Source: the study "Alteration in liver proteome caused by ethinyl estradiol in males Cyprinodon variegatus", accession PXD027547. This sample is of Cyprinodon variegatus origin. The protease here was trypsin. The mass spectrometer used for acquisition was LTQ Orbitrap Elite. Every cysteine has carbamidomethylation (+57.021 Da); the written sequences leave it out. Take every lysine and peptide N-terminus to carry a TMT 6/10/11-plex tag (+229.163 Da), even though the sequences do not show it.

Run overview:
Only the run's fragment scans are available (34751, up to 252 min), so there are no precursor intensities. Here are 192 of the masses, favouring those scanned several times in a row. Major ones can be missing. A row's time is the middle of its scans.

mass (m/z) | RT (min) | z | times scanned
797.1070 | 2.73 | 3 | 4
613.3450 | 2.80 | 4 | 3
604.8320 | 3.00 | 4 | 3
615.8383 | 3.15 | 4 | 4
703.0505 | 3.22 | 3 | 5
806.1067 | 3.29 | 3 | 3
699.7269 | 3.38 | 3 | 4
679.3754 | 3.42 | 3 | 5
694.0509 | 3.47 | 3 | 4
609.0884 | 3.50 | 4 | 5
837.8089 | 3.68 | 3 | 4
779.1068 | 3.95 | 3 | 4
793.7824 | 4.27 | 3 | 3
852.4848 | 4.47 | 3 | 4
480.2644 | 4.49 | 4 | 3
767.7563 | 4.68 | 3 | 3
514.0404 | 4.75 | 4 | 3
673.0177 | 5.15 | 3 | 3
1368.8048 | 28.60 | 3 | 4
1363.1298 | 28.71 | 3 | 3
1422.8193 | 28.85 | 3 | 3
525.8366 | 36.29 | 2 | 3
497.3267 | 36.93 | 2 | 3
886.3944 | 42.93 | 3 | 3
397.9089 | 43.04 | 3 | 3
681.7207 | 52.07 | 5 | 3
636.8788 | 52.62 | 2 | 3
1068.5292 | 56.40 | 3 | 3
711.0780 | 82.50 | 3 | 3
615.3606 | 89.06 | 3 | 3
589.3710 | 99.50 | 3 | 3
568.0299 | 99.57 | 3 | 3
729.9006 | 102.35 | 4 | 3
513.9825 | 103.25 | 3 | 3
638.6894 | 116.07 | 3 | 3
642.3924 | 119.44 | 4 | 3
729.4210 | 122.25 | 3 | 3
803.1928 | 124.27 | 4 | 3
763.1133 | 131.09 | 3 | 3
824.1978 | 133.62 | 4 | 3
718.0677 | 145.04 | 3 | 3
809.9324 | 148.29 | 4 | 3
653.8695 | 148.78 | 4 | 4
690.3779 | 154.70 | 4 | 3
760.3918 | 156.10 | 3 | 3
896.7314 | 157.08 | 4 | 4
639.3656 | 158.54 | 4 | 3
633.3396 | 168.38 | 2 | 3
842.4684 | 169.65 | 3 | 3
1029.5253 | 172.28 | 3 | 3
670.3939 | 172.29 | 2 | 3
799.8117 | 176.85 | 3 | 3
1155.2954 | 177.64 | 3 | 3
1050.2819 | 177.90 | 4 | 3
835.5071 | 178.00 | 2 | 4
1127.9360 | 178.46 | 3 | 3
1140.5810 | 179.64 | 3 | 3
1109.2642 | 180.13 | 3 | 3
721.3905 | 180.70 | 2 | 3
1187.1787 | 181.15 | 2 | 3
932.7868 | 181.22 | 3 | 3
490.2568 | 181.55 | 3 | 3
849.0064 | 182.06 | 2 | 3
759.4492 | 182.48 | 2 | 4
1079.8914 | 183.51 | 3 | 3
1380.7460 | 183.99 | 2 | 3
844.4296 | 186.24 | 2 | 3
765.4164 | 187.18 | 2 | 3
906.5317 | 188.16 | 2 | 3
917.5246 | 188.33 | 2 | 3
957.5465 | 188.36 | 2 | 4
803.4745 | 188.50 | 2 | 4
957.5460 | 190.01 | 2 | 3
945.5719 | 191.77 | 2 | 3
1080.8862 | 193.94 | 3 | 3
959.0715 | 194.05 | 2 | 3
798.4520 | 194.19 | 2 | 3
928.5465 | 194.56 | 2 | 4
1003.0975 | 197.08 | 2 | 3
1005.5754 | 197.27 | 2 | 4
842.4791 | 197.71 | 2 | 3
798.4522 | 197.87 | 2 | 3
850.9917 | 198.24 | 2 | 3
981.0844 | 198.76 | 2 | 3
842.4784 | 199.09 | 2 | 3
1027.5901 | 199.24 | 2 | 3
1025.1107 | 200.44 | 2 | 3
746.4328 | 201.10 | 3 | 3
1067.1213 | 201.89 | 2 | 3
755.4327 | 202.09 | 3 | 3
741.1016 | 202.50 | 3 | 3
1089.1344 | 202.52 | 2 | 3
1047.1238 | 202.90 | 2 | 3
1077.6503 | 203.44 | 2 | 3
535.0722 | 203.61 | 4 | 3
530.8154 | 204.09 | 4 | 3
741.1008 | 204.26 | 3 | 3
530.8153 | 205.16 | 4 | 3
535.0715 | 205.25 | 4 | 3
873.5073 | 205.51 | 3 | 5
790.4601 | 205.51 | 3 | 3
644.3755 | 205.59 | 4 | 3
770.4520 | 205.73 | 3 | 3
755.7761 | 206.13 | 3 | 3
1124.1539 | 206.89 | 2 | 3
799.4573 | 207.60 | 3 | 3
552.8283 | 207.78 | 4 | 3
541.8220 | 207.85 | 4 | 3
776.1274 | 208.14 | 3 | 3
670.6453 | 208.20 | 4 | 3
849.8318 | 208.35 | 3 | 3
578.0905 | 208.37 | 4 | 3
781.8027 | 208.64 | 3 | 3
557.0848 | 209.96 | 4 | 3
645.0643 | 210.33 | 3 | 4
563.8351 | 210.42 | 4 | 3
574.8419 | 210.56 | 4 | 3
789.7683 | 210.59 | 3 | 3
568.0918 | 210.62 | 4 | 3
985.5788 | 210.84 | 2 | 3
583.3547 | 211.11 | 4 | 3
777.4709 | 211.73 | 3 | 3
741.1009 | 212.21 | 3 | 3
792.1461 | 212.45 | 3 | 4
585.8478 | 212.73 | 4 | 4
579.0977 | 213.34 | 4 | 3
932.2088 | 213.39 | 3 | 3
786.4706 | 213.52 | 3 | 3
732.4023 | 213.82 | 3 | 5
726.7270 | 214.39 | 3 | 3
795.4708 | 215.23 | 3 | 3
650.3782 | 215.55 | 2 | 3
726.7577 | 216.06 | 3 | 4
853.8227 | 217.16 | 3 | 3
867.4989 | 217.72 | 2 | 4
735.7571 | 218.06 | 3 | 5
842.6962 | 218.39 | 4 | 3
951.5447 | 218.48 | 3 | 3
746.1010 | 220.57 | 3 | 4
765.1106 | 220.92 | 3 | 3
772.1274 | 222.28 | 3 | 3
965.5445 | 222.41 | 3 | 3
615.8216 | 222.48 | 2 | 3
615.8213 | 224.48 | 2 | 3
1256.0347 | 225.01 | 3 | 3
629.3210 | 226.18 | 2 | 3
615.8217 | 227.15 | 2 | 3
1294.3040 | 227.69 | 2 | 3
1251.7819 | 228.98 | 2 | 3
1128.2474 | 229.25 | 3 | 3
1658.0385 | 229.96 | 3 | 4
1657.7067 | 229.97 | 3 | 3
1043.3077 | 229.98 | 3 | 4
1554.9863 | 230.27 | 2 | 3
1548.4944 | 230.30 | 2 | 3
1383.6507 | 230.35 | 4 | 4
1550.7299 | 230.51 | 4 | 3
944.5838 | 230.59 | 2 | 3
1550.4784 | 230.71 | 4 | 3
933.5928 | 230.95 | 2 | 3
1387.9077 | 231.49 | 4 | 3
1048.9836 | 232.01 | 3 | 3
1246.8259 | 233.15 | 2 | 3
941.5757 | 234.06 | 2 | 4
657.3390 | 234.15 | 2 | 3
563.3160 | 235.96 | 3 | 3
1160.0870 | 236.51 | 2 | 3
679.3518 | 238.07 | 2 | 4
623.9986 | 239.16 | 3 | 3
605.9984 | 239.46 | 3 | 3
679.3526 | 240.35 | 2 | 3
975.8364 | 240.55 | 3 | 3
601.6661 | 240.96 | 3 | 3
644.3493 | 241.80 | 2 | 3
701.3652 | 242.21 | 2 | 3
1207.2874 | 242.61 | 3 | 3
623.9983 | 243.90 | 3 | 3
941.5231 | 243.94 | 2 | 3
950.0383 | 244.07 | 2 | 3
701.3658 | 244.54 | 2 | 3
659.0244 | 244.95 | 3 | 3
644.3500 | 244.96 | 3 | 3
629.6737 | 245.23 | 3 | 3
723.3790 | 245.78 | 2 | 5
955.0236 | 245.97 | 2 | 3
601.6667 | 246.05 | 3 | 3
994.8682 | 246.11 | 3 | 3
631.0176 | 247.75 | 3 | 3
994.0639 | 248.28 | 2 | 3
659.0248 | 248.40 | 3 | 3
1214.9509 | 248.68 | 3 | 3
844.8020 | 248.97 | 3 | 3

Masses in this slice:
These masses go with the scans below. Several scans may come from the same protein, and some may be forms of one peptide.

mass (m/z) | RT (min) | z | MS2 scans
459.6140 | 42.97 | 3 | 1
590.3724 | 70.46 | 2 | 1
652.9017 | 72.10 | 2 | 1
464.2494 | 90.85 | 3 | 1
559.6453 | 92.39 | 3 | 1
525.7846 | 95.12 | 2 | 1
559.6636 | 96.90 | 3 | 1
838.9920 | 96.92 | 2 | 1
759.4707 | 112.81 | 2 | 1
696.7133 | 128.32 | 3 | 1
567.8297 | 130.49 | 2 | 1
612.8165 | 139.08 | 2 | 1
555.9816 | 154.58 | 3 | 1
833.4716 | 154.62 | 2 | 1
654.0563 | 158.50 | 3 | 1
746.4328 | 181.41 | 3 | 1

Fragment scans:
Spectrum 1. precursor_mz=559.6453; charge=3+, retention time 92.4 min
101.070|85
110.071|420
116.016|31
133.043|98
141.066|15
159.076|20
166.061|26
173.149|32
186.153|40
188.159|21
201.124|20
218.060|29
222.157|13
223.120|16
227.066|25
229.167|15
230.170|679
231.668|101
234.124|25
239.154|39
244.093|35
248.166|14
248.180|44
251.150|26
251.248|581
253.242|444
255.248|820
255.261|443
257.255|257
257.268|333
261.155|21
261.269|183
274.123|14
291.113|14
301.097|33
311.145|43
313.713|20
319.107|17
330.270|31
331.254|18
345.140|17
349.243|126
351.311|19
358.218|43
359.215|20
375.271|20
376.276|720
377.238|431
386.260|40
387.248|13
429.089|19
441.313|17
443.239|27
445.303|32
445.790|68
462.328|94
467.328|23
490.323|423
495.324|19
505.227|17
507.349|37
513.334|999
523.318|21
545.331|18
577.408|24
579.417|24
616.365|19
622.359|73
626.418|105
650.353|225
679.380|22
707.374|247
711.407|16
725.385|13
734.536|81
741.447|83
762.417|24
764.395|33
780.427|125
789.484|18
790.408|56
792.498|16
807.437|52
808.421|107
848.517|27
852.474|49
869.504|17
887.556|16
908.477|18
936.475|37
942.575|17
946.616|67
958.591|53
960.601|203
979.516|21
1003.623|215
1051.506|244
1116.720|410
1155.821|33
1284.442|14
First choice: FICGTQDLHK - confident, 99%
From: 2-amino-3-ketobutyrate coenzyme A ligase, mitochondrial (A0A3Q2C8Y7)
Explained peaks: 101.070 [immonium Q] | 110.071 [immonium H] | 133.043 [immonium C(cam)] | 230.170 [tag ion] | 301.097 [CGT-H2O internal] | 313.713 [y3++] | 319.107 [CGT internal] | 345.140 [TQD internal] | 349.243 [a1] | 376.276 [y1] | 377.238 [b1] | 462.328 [a2] | 490.323 [b2] | 495.324 [y2-H2O] | 513.334 [y2] | 622.359 [a3] | 626.418 [y3] | 650.353 [b3] | 679.380 [a4] | 707.374 [b4] | 741.447 [y4] | 780.427 [a5] | 790.408 [b5-H2O] | 808.421 [b5] | 852.474 [y5-NH3] | 869.504 [y5] | 936.475 [b6] | 1051.506 [b7]

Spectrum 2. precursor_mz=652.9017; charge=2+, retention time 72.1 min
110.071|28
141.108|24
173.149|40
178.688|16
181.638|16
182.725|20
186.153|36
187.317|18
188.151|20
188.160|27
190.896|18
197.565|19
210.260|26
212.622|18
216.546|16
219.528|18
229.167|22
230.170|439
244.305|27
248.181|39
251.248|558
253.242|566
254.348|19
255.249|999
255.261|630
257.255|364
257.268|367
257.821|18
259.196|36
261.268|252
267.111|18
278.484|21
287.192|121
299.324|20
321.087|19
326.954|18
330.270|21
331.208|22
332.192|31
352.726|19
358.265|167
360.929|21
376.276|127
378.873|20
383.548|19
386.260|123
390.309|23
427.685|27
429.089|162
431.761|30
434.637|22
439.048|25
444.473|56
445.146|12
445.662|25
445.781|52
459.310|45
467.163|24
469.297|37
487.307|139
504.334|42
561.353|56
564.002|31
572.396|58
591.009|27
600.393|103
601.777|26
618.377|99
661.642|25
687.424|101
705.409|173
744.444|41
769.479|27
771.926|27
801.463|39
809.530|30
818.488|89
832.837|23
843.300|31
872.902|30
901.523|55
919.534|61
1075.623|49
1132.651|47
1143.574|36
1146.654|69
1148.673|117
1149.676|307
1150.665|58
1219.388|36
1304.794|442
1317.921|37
First choice: GVTLSGGQK - confident, 99%
From: Mitochondrial potassium channel ATP-binding subunit (A0A3Q2ED84)
Explained peaks: 230.170 [tag ion] | 259.196 [a1] | 287.192 [b1] | 358.265 [a2] | 376.276 [y1] | 386.260 [b2] | 459.310 [a3] | 469.297 [b3-H2O] | 487.307 [b3] | 504.334 [y2] | 561.353 [y3] | 572.396 [a4] | 600.393 [b4] | 618.377 [y4] | 687.424 [b5] | 705.409 [y5] | 744.444 [b6] | 801.463 [b7] | 818.488 [y6] | 901.523 [y7-H2O] | 919.534 [y7] | 1304.794 [parent]

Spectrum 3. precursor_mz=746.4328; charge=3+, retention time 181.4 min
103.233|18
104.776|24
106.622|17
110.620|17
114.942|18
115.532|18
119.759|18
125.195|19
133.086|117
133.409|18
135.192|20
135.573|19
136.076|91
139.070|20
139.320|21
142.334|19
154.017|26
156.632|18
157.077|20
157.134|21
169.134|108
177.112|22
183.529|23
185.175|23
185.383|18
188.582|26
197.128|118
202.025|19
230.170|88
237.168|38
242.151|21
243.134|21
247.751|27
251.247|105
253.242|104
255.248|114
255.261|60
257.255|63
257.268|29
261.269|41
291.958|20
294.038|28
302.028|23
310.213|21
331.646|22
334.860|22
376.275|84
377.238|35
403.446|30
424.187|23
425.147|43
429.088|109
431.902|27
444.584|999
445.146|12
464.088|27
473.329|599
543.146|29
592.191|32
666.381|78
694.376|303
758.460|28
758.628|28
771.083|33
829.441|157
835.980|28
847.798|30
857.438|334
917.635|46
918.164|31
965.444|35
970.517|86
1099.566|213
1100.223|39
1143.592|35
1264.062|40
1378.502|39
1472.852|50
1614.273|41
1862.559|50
First choice: FGPYYIEPVIAGLDPK - probable, 90%
From: Proteasome subunit beta (A0A3Q2DVX0)
Explained peaks: 136.076 [immonium Y] | 230.170 [tag ion] | 237.168 [y2++] | 242.151 [IAG internal] | 310.213 [PVI internal] | 376.275 [y1] | 377.238 [b1] | 424.187 [PYY internal] | 473.329 [y2] | 666.381 [a4] | 694.376 [b4] | 758.460 [y5] | 829.441 [a5] | 857.438 [b5] | 970.517 [b6] | 1099.566 [b7]

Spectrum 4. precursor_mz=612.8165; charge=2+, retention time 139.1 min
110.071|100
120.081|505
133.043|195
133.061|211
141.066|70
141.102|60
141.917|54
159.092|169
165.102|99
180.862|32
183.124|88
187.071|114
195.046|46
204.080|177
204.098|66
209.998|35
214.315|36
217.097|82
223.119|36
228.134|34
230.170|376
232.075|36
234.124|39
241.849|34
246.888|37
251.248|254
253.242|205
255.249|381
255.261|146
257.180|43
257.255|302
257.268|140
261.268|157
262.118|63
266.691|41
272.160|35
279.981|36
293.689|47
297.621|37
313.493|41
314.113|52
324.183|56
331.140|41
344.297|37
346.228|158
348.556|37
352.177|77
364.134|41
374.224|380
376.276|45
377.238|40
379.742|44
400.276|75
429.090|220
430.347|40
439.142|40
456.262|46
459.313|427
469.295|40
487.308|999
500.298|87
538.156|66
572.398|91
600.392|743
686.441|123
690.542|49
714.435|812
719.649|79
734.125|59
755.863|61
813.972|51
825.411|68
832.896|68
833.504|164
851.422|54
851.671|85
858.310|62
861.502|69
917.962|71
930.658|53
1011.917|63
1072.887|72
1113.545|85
First choice: GSILNFCAN - confident, 99%
From: 2-amino-3-ketobutyrate coenzyme A ligase, mitochondrial (A0A3Q2C8Y7)
Explained peaks: 120.081 [immonium F] | 133.043 [immonium C(cam)] | 133.061 [y1] | 187.071 [y2-NH3] | 204.080 [CA-CO internal] | 204.098 [y2] | 228.134 [LN internal] | 230.170 [tag ion] | 232.075 [CA internal] | 234.124 [NF-CO internal] | 262.118 [NF internal] | 346.228 [a2] | 374.224 [b2] | 459.313 [a3] | 469.295 [b3-H2O] | 487.308 [b3] | 572.398 [a4] | 600.392 [b4] | 686.441 [a5] | 714.435 [b5] | 833.504 [a6] | 861.502 [b6]

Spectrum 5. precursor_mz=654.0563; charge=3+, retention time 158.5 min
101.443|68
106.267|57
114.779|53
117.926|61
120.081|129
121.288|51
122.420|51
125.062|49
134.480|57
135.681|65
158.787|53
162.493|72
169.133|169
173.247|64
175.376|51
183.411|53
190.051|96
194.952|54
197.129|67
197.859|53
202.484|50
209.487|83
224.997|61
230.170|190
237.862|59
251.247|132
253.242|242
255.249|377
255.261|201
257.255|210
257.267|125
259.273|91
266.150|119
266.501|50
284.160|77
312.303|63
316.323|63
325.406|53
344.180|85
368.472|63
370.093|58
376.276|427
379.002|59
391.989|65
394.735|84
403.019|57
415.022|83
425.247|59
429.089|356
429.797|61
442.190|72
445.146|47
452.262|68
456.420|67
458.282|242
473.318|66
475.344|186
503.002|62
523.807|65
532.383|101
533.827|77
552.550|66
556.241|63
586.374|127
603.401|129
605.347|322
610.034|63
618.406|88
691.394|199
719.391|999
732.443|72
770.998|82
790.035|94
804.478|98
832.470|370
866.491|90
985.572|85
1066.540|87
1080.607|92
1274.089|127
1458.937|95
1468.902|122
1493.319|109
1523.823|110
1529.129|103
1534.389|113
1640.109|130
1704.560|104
First choice: VEFNIPVSLEQVK - confident, 99%
From: Beta-1,4-galactosyltransferase (A0A3Q2CFH6)
Explained peaks: 120.081 [immonium F] | 230.170 [tag ion] | 266.150 [PVS-H2O internal] | 284.160 [PVS internal] | 376.276 [y1] | 458.282 [b2] | 475.344 [y2] | 586.374 [y3-NH3] | 603.401 [y3] | 605.347 [b3] | 691.394 [a4] | 719.391 [b4] | 732.443 [y4] | 804.478 [a5] | 832.470 [b5]

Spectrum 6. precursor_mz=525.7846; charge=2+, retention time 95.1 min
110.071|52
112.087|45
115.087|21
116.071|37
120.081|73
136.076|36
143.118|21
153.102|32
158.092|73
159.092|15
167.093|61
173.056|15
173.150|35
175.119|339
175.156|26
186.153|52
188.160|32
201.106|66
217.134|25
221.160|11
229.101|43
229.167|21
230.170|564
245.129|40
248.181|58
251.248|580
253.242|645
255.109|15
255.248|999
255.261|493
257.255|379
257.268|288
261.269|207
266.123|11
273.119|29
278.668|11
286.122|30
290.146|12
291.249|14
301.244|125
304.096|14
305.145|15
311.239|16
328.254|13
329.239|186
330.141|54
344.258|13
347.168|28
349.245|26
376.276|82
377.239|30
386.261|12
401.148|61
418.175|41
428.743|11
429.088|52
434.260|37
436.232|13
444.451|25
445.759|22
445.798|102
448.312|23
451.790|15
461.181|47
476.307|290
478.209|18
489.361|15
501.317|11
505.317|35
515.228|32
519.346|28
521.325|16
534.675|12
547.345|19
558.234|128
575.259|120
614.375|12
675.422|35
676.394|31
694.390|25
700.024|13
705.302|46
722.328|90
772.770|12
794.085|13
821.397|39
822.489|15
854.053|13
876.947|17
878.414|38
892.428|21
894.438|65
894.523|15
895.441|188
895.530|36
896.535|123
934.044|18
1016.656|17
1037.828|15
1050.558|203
First choice: VFPMGDR - confident, 99%
From: Proteasome subunit beta (A0A3Q2DVX0)
Explained peaks: 112.087 [immonium R-NH3] | 120.081 [immonium F] | 158.092 [y1-NH3] | 175.119 [y1] | 230.170 [tag ion] | 273.119 [y2-NH3] | 286.122 [PMG internal] | 290.146 [y2] | 301.244 [a1] | 304.096 [MGD internal] | 329.239 [b1] | 330.141 [y3-NH3] | 347.168 [y3] | 401.148 [PMGD internal] | 448.312 [a2] | 461.181 [y4-NH3] | 476.307 [b2] | 478.209 [y4] | 558.234 [y5-NH3] | 575.259 [y5] | 705.302 [y6-NH3] | 722.328 [y6] | 1050.558 [parent]

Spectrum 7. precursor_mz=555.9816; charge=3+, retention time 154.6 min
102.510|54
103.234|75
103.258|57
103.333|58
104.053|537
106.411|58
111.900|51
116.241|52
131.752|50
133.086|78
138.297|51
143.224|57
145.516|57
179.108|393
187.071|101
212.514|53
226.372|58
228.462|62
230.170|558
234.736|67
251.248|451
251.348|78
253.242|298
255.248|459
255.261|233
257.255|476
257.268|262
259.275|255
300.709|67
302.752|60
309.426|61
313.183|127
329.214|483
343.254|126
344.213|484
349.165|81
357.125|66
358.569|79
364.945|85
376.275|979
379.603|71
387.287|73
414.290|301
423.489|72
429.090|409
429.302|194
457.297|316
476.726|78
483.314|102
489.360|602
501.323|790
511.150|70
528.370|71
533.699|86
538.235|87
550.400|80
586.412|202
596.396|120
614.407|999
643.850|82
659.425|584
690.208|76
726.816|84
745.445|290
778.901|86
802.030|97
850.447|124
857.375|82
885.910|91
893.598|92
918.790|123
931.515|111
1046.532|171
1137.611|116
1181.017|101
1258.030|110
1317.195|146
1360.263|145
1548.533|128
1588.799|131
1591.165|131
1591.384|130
First choice: LASLMADDMLK - confident, 99%
From: 2-amino-3-ketobutyrate coenzyme A ligase, mitochondrial (A0A3Q2C8Y7)
Explained peaks: 104.053 [immonium M] | 230.170 [tag ion] | 343.254 [b1] | 376.275 [y1] | 414.290 [b2] | 483.314 [b3-H2O] | 489.360 [y2] | 501.323 [b3] | 586.412 [a4] | 596.396 [b4-H2O] | 614.407 [b4] | 745.445 [b5] | 850.447 [y5] | 931.515 [b7] | 1046.532 [b8]

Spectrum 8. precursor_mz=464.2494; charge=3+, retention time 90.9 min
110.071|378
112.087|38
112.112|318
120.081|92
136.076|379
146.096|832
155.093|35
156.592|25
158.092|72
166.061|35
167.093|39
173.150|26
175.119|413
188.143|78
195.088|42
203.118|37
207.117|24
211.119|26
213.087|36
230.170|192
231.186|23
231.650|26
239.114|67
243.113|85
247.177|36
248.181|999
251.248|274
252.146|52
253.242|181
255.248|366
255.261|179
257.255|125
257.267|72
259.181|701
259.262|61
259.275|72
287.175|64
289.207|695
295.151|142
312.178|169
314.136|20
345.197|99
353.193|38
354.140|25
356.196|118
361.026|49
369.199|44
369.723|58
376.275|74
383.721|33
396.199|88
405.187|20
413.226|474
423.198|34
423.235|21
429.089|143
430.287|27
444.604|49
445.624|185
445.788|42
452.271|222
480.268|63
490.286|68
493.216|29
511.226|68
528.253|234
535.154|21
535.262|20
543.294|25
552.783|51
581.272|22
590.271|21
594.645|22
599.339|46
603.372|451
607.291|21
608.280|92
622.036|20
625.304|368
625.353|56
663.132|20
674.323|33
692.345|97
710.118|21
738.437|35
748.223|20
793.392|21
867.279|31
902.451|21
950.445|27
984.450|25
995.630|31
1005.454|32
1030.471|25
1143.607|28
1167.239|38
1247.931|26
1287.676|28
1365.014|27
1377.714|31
First choice: unknown

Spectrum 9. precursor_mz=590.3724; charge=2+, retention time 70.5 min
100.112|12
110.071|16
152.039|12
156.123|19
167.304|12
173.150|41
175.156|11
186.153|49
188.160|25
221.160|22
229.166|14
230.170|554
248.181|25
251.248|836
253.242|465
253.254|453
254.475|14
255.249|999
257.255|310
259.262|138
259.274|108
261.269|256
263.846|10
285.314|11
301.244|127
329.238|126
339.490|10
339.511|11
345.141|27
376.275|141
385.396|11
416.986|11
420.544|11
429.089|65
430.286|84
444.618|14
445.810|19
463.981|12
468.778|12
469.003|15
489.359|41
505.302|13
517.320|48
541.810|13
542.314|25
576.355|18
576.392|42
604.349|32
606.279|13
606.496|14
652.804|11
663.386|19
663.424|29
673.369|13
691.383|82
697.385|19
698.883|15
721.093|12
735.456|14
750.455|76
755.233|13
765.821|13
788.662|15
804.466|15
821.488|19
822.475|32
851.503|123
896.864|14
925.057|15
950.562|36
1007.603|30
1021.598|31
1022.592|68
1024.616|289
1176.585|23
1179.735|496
First choice: VTSSSLK - possible, 45%; alternatively VTSSSIK - possible, 45%
Mass alone cannot separate the I and L versions.
From: FH2 domain-containing protein (A0A3Q2D543)
Explained peaks, assuming the first: 230.170 [tag ion] | 301.244 [a1] | 329.238 [b1] | 376.275 [y1] | 430.286 [b2] | 489.359 [y2] | 517.320 [b3] | 576.355 [a4] | 576.392 [y3] | 604.349 [b4] | 663.386 [a5] | 663.424 [y4] | 673.369 [b5-H2O] | 691.383 [b5] | 750.455 [y5] | 804.466 [b6] | 851.503 [y6] | 1179.735 [parent]

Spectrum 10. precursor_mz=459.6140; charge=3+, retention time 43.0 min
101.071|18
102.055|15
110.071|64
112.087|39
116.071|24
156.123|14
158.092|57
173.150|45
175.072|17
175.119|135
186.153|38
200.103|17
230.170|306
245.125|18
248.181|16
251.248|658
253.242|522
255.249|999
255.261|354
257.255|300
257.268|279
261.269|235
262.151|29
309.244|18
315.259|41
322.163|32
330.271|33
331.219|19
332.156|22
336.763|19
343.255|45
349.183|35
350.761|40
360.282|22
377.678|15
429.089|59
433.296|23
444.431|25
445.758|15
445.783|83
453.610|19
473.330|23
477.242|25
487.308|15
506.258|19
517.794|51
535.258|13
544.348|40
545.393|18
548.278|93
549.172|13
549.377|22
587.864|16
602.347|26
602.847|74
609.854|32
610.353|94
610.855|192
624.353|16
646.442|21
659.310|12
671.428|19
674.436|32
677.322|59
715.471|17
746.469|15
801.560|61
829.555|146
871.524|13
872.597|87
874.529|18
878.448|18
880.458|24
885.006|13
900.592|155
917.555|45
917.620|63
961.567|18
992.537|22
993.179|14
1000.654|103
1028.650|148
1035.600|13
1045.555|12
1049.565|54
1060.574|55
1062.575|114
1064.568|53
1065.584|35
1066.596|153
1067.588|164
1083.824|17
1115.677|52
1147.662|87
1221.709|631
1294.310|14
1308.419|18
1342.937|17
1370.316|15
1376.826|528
First choice: LKEAQSSR - probable, 90%
From: 2-amino-3-ketobutyrate coenzyme A ligase, mitochondrial (A0A3Q2C8Y7)
Explained peaks: 101.071 [immonium Q] | 102.055 [immonium E] | 112.087 [immonium R-NH3] | 158.092 [y1-NH3] | 175.119 [y1] | 230.170 [tag ion] | 245.125 [y2-NH3] | 262.151 [y2] | 315.259 [a1] | 332.156 [y3-NH3] | 343.255 [b1] | 349.183 [y3] | 350.761 [b2++] | 453.610 [parent-H2O+++] | 477.242 [y4] | 517.794 [y7++] | 548.278 [y5] | 659.310 [y6-H2O] | 677.322 [y6] | 801.560 [a3] | 829.555 [b3] | 872.597 [a4] | 900.592 [b4] | 1000.654 [a5] | 1028.650 [b5] | 1115.677 [b6] | 1376.826 [parent]

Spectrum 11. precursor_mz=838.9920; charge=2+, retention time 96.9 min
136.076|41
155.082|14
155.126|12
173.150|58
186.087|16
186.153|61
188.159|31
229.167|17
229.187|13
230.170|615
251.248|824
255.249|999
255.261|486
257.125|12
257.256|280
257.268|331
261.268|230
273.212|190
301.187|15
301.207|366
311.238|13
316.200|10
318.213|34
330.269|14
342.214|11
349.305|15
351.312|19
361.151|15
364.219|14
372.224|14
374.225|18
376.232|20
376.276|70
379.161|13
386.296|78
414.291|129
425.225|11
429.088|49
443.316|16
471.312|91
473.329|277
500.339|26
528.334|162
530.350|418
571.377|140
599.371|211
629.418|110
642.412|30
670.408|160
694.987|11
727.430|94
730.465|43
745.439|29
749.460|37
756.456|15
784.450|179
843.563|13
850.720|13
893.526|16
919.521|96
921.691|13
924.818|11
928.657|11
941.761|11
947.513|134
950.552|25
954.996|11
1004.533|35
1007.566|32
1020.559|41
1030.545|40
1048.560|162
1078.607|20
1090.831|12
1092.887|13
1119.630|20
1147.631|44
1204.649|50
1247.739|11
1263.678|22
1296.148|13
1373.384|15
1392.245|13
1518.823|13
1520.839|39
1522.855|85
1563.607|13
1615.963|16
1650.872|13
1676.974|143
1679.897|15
First choice: ALGGAAGGYTVGPK - confident, 99%
From: 2-amino-3-ketobutyrate coenzyme A ligase, mitochondrial (A0A3Q2C8Y7)
Explained peaks: 136.076 [immonium Y] | 186.087 [GGA internal] | 230.170 [tag ion] | 257.125 [GGAA internal] | 273.212 [a1] | 301.207 [b1] | 376.276 [y1] | 379.161 [GGYT internal] | 386.296 [a2] | 414.291 [b2] | 443.316 [a3] | 471.312 [b3] | 473.329 [y2] | 500.339 [a4] | 528.334 [b4] | 530.350 [y3] | 571.377 [a5] | 599.371 [b5] | 629.418 [y4] | 642.412 [a6] | 670.408 [b6] | 727.430 [b7] | 730.465 [y5] | 756.456 [a8] | 784.450 [b8] | 893.526 [y6] | 919.521 [a9] | 947.513 [b9] | 950.552 [y7] | 1007.566 [y8] | 1030.545 [b10-H2O] | 1048.560 [b10] | 1078.607 [y9] | 1119.630 [a11] | 1147.631 [b11] | 1204.649 [b12] | 1263.678 [y12] | 1676.974 [parent]

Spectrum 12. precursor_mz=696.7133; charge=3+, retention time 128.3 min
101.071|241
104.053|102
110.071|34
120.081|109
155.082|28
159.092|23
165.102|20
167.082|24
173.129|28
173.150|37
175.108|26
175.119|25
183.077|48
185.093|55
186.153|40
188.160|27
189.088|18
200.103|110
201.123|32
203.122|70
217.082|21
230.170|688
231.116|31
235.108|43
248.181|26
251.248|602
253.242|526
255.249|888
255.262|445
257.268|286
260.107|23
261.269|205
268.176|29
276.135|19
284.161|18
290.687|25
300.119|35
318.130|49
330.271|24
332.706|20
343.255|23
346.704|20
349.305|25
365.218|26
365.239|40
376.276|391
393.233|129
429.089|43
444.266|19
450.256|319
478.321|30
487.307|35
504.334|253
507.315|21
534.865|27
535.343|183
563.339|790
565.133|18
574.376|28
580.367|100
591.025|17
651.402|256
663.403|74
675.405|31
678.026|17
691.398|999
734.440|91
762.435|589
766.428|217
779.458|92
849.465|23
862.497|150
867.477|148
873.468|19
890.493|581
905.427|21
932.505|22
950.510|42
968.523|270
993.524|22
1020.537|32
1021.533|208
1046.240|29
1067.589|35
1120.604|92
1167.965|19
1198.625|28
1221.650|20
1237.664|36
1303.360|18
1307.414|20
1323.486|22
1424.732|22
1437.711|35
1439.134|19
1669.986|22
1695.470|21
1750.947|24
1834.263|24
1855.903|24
First choice: YGIQAQMVTTDFQK - confident, 99%
From: Proteasome subunit beta (A0A3Q2DVX0)
Explained peaks: 101.071 [immonium Q] | 104.053 [immonium M] | 120.081 [immonium F] | 173.129 [VT-CO internal] | 189.088 [TD-CO internal] | 200.103 [QA internal] | 201.123 [VT internal] | 203.122 [MV-CO internal] | 217.082 [TD internal] | 230.170 [tag ion] | 231.116 [MV internal] | 260.107 [QM internal] | 276.135 [FQ internal] | 300.119 [TTD-H2O internal] | 318.130 [TTD internal] | 365.239 [a1] | 376.276 [y1] | 393.233 [b1] | 450.256 [b2] | 487.307 [y2-NH3] | 504.334 [y2] | 535.343 [a3] | 563.339 [b3] | 651.402 [y3] | 663.403 [a4] | 691.398 [b4] | 734.440 [a5] | 762.435 [b5] | 766.428 [y4] | 849.465 [y5-H2O] | 862.497 [a6] | 867.477 [y5] | 873.468 [b6-NH3] | 890.493 [b6] | 950.510 [y6-H2O] | 968.523 [y6] | 1021.533 [b7] | 1067.589 [y7] | 1120.604 [b8] | 1198.625 [y8] | 1221.650 [b9]

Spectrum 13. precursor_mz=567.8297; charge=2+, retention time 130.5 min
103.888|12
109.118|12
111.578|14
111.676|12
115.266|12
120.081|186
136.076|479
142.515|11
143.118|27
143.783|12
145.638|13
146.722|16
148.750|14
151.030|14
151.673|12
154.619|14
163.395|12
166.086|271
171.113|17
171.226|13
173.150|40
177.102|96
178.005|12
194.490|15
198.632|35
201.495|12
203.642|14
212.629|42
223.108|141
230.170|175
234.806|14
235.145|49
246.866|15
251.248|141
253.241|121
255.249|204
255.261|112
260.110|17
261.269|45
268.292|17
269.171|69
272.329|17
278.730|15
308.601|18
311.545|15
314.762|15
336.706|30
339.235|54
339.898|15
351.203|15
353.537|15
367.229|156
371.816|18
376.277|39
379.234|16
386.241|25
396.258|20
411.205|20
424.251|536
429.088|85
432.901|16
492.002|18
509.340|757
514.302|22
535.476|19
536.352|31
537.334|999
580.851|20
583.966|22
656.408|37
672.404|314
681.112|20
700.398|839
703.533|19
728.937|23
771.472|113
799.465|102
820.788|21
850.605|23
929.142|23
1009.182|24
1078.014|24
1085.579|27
First choice: HGIYVIGF - confident, 99%
From: 2-amino-3-ketobutyrate coenzyme A ligase, mitochondrial (A0A3Q2C8Y7)
Explained peaks: 120.081 [immonium F] | 136.076 [immonium Y] | 143.118 [GI-CO internal] | 166.086 [y1] | 171.113 [GI internal] | 223.108 [y2] | 230.170 [tag ion] | 339.235 [a1] | 367.229 [b1] | 396.258 [a2] | 424.251 [b2] | 509.340 [a3] | 537.334 [b3] | 672.404 [a4] | 700.398 [b4] | 771.472 [a5] | 799.465 [b5]

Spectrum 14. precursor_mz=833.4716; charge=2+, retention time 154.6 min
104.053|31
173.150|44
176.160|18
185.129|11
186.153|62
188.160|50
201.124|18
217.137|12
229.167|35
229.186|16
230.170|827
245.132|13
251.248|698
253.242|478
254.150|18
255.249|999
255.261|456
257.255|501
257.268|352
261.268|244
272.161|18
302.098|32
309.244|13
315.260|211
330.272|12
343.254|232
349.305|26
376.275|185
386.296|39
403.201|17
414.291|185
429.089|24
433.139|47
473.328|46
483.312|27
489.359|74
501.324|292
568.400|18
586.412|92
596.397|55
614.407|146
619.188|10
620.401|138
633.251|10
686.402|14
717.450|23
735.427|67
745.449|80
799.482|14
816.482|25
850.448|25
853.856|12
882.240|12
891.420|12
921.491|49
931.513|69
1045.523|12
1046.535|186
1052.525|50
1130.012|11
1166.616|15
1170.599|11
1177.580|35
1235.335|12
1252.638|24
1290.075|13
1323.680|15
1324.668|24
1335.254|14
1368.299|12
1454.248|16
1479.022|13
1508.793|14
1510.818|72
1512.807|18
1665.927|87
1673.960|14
Same neutral mass as scan 7, at another charge and at about the same time. Recurring here: scan 7's b3, b4, b5, b7, b8, y1, y2 and y5.
First choice: LASLMADDMLK - confident, 99%
From: 2-amino-3-ketobutyrate coenzyme A ligase, mitochondrial (A0A3Q2C8Y7)
Explained peaks: 104.053 [immonium M] | 230.170 [tag ion] | 254.150 [ASL-H2O internal] | 272.161 [ASL internal] | 302.098 [ADD internal] | 315.260 [a1] | 343.254 [b1] | 376.275 [y1] | 386.296 [a2] | 403.201 [ASLM internal] | 414.291 [b2] | 433.139 [MADD internal] | 473.328 [a3] | 483.312 [b3-H2O] | 489.359 [y2] | 501.324 [b3] | 586.412 [a4] | 596.397 [b4-H2O] | 614.407 [b4] | 620.401 [y3] | 717.450 [a5] | 735.427 [y4] | 745.449 [b5] | 816.482 [b6] | 850.448 [y5] | 921.491 [y6] | 931.513 [b7] | 1046.535 [b8] | 1052.525 [y7] | 1177.580 [b9] | 1252.638 [y9] | 1323.680 [y10] | 1665.927 [parent]

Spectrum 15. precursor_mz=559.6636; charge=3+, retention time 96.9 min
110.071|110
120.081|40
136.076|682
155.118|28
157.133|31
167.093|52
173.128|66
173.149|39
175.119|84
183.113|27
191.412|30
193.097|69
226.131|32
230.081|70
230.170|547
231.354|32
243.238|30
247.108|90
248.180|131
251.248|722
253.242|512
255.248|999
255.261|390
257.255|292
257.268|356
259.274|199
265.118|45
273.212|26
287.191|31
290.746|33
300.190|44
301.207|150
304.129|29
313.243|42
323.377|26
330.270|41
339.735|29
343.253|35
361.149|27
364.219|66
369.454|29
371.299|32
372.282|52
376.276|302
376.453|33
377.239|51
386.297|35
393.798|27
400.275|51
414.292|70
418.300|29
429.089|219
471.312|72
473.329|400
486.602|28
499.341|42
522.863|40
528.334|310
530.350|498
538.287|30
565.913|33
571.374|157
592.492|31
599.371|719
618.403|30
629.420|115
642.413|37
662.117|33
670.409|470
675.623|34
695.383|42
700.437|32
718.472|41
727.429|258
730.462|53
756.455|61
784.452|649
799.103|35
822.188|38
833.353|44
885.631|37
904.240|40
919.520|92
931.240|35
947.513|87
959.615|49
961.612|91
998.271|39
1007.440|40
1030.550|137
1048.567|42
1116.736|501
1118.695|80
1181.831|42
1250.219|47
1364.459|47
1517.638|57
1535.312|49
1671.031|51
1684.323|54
The same neutral mass as scan 11, at another charge and at about the same time. The peaks in common include scan 11's b8, b9, b10, y1, y2, y3, y4 and y5.
First choice: ALGGAAGGYTVGPK - confident, 99%
From: 2-amino-3-ketobutyrate coenzyme A ligase, mitochondrial (A0A3Q2C8Y7)
Explained peaks: 136.076 [immonium Y] | 230.170 [tag ion] | 273.212 [a1] | 301.207 [b1] | 376.276 [y1] | 386.297 [a2] | 414.292 [b2] | 471.312 [b3] | 473.329 [y2] | 528.334 [b4] | 530.350 [y3] | 571.374 [a5] | 599.371 [b5] | 629.420 [y4] | 642.413 [a6] | 670.409 [b6] | 727.429 [b7] | 730.462 [y5] | 756.455 [a8] | 784.452 [b8] | 919.520 [a9] | 947.513 [b9] | 1030.550 [b10-H2O] | 1048.567 [b10]

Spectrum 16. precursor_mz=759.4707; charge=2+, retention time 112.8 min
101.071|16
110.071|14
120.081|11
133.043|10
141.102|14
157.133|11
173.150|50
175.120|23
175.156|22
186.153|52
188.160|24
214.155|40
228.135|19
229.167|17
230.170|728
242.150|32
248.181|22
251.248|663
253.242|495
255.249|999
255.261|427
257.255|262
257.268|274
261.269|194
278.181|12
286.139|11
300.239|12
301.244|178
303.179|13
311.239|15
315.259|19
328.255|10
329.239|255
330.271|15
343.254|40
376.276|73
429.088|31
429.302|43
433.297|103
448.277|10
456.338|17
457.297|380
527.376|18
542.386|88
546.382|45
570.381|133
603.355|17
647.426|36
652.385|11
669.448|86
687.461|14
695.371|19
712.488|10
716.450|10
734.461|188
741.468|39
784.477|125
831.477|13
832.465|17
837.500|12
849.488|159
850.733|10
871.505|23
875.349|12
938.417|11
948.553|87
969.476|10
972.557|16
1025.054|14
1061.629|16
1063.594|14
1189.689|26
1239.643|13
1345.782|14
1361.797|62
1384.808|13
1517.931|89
First choice: VQIVN(+0.98)STLGK - confident, 99%
From: 2-amino-3-ketobutyrate coenzyme A ligase, mitochondrial (A0A3Q2C8Y7)
Explained peaks: 101.071 [immonium Q] | 230.170 [tag ion] | 301.244 [a1] | 329.239 [b1] | 376.276 [y1] | 429.302 [a2] | 433.297 [y2] | 457.297 [b2] | 542.386 [a3] | 546.382 [y3] | 570.381 [b3] | 647.426 [y4] | 669.448 [b4] | 716.450 [y5-H2O] | 734.461 [y5] | 784.477 [b5] | 831.477 [y6-H2O] | 832.465 [y6-NH3] | 849.488 [y6] | 871.505 [b6] | 948.553 [y7] | 972.557 [b7] | 1061.629 [y8] | 1189.689 [y9] | 1517.931 [parent]

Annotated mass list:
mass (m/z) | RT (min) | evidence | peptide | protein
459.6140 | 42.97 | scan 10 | LKEAQSSR | 2-amino-3-ketobutyrate coenzyme A ligase, mitochondrial (A0A3Q2C8Y7)
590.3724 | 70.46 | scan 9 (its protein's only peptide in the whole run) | VTSSSLK (I or L uncertain) | FH2 domain-containing protein (A0A3Q2D543) (rests on one peptide)
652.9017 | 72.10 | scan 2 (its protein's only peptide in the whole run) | GVTLSGGQK | Mitochondrial potassium channel ATP-binding subunit (A0A3Q2ED84) (rests on one peptide)
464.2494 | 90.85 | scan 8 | unassigned | -
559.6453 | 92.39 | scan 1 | FICGTQDLHK | 2-amino-3-ketobutyrate coenzyme A ligase, mitochondrial (A0A3Q2C8Y7)
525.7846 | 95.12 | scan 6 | VFPMGDR | Proteasome subunit beta (A0A3Q2DVX0)
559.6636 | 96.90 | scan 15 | ALGGAAGGYTVGPK | 2-amino-3-ketobutyrate coenzyme A ligase, mitochondrial (A0A3Q2C8Y7)
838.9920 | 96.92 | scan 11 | ALGGAAGGYTVGPK | 2-amino-3-ketobutyrate coenzyme A ligase, mitochondrial (A0A3Q2C8Y7)
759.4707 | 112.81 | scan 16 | VQIVN(+0.98)STLGK | 2-amino-3-ketobutyrate coenzyme A ligase, mitochondrial (A0A3Q2C8Y7)
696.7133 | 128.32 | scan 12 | YGIQAQMVTTDFQK | Proteasome subunit beta (A0A3Q2DVX0)
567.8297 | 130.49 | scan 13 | HGIYVIGF | 2-amino-3-ketobutyrate coenzyme A ligase, mitochondrial (A0A3Q2C8Y7)
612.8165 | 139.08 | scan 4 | GSILNFCAN | 2-amino-3-ketobutyrate coenzyme A ligase, mitochondrial (A0A3Q2C8Y7)
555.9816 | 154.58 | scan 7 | LASLMADDMLK | 2-amino-3-ketobutyrate coenzyme A ligase, mitochondrial (A0A3Q2C8Y7)
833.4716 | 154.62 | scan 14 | LASLMADDMLK | 2-amino-3-ketobutyrate coenzyme A ligase, mitochondrial (A0A3Q2C8Y7)
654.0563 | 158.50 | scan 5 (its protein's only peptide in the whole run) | VEFNIPVSLEQVK | Beta-1,4-galactosyltransferase (A0A3Q2CFH6) (rests on one peptide)
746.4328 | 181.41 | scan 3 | FGPYYIEPVIAGLDPK | Proteasome subunit beta (A0A3Q2DVX0)

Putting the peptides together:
- Scans 1, 4, 7, 10, 11, 13, 14, 15 and 16: 7 peptides of 2-amino-3-ketobutyrate coenzyme A ligase, mitochondrial (A0A3Q2C8Y7). These scans cover residues 73-81, 112-121, 196-203, 264-287 and 366-384 of its 427 residues.
- Scans 3, 6 and 12: 3 peptides of Proteasome subunit beta (A0A3Q2DVX0). These scans cover residues 28-48 and 100-115 of its 205 residues.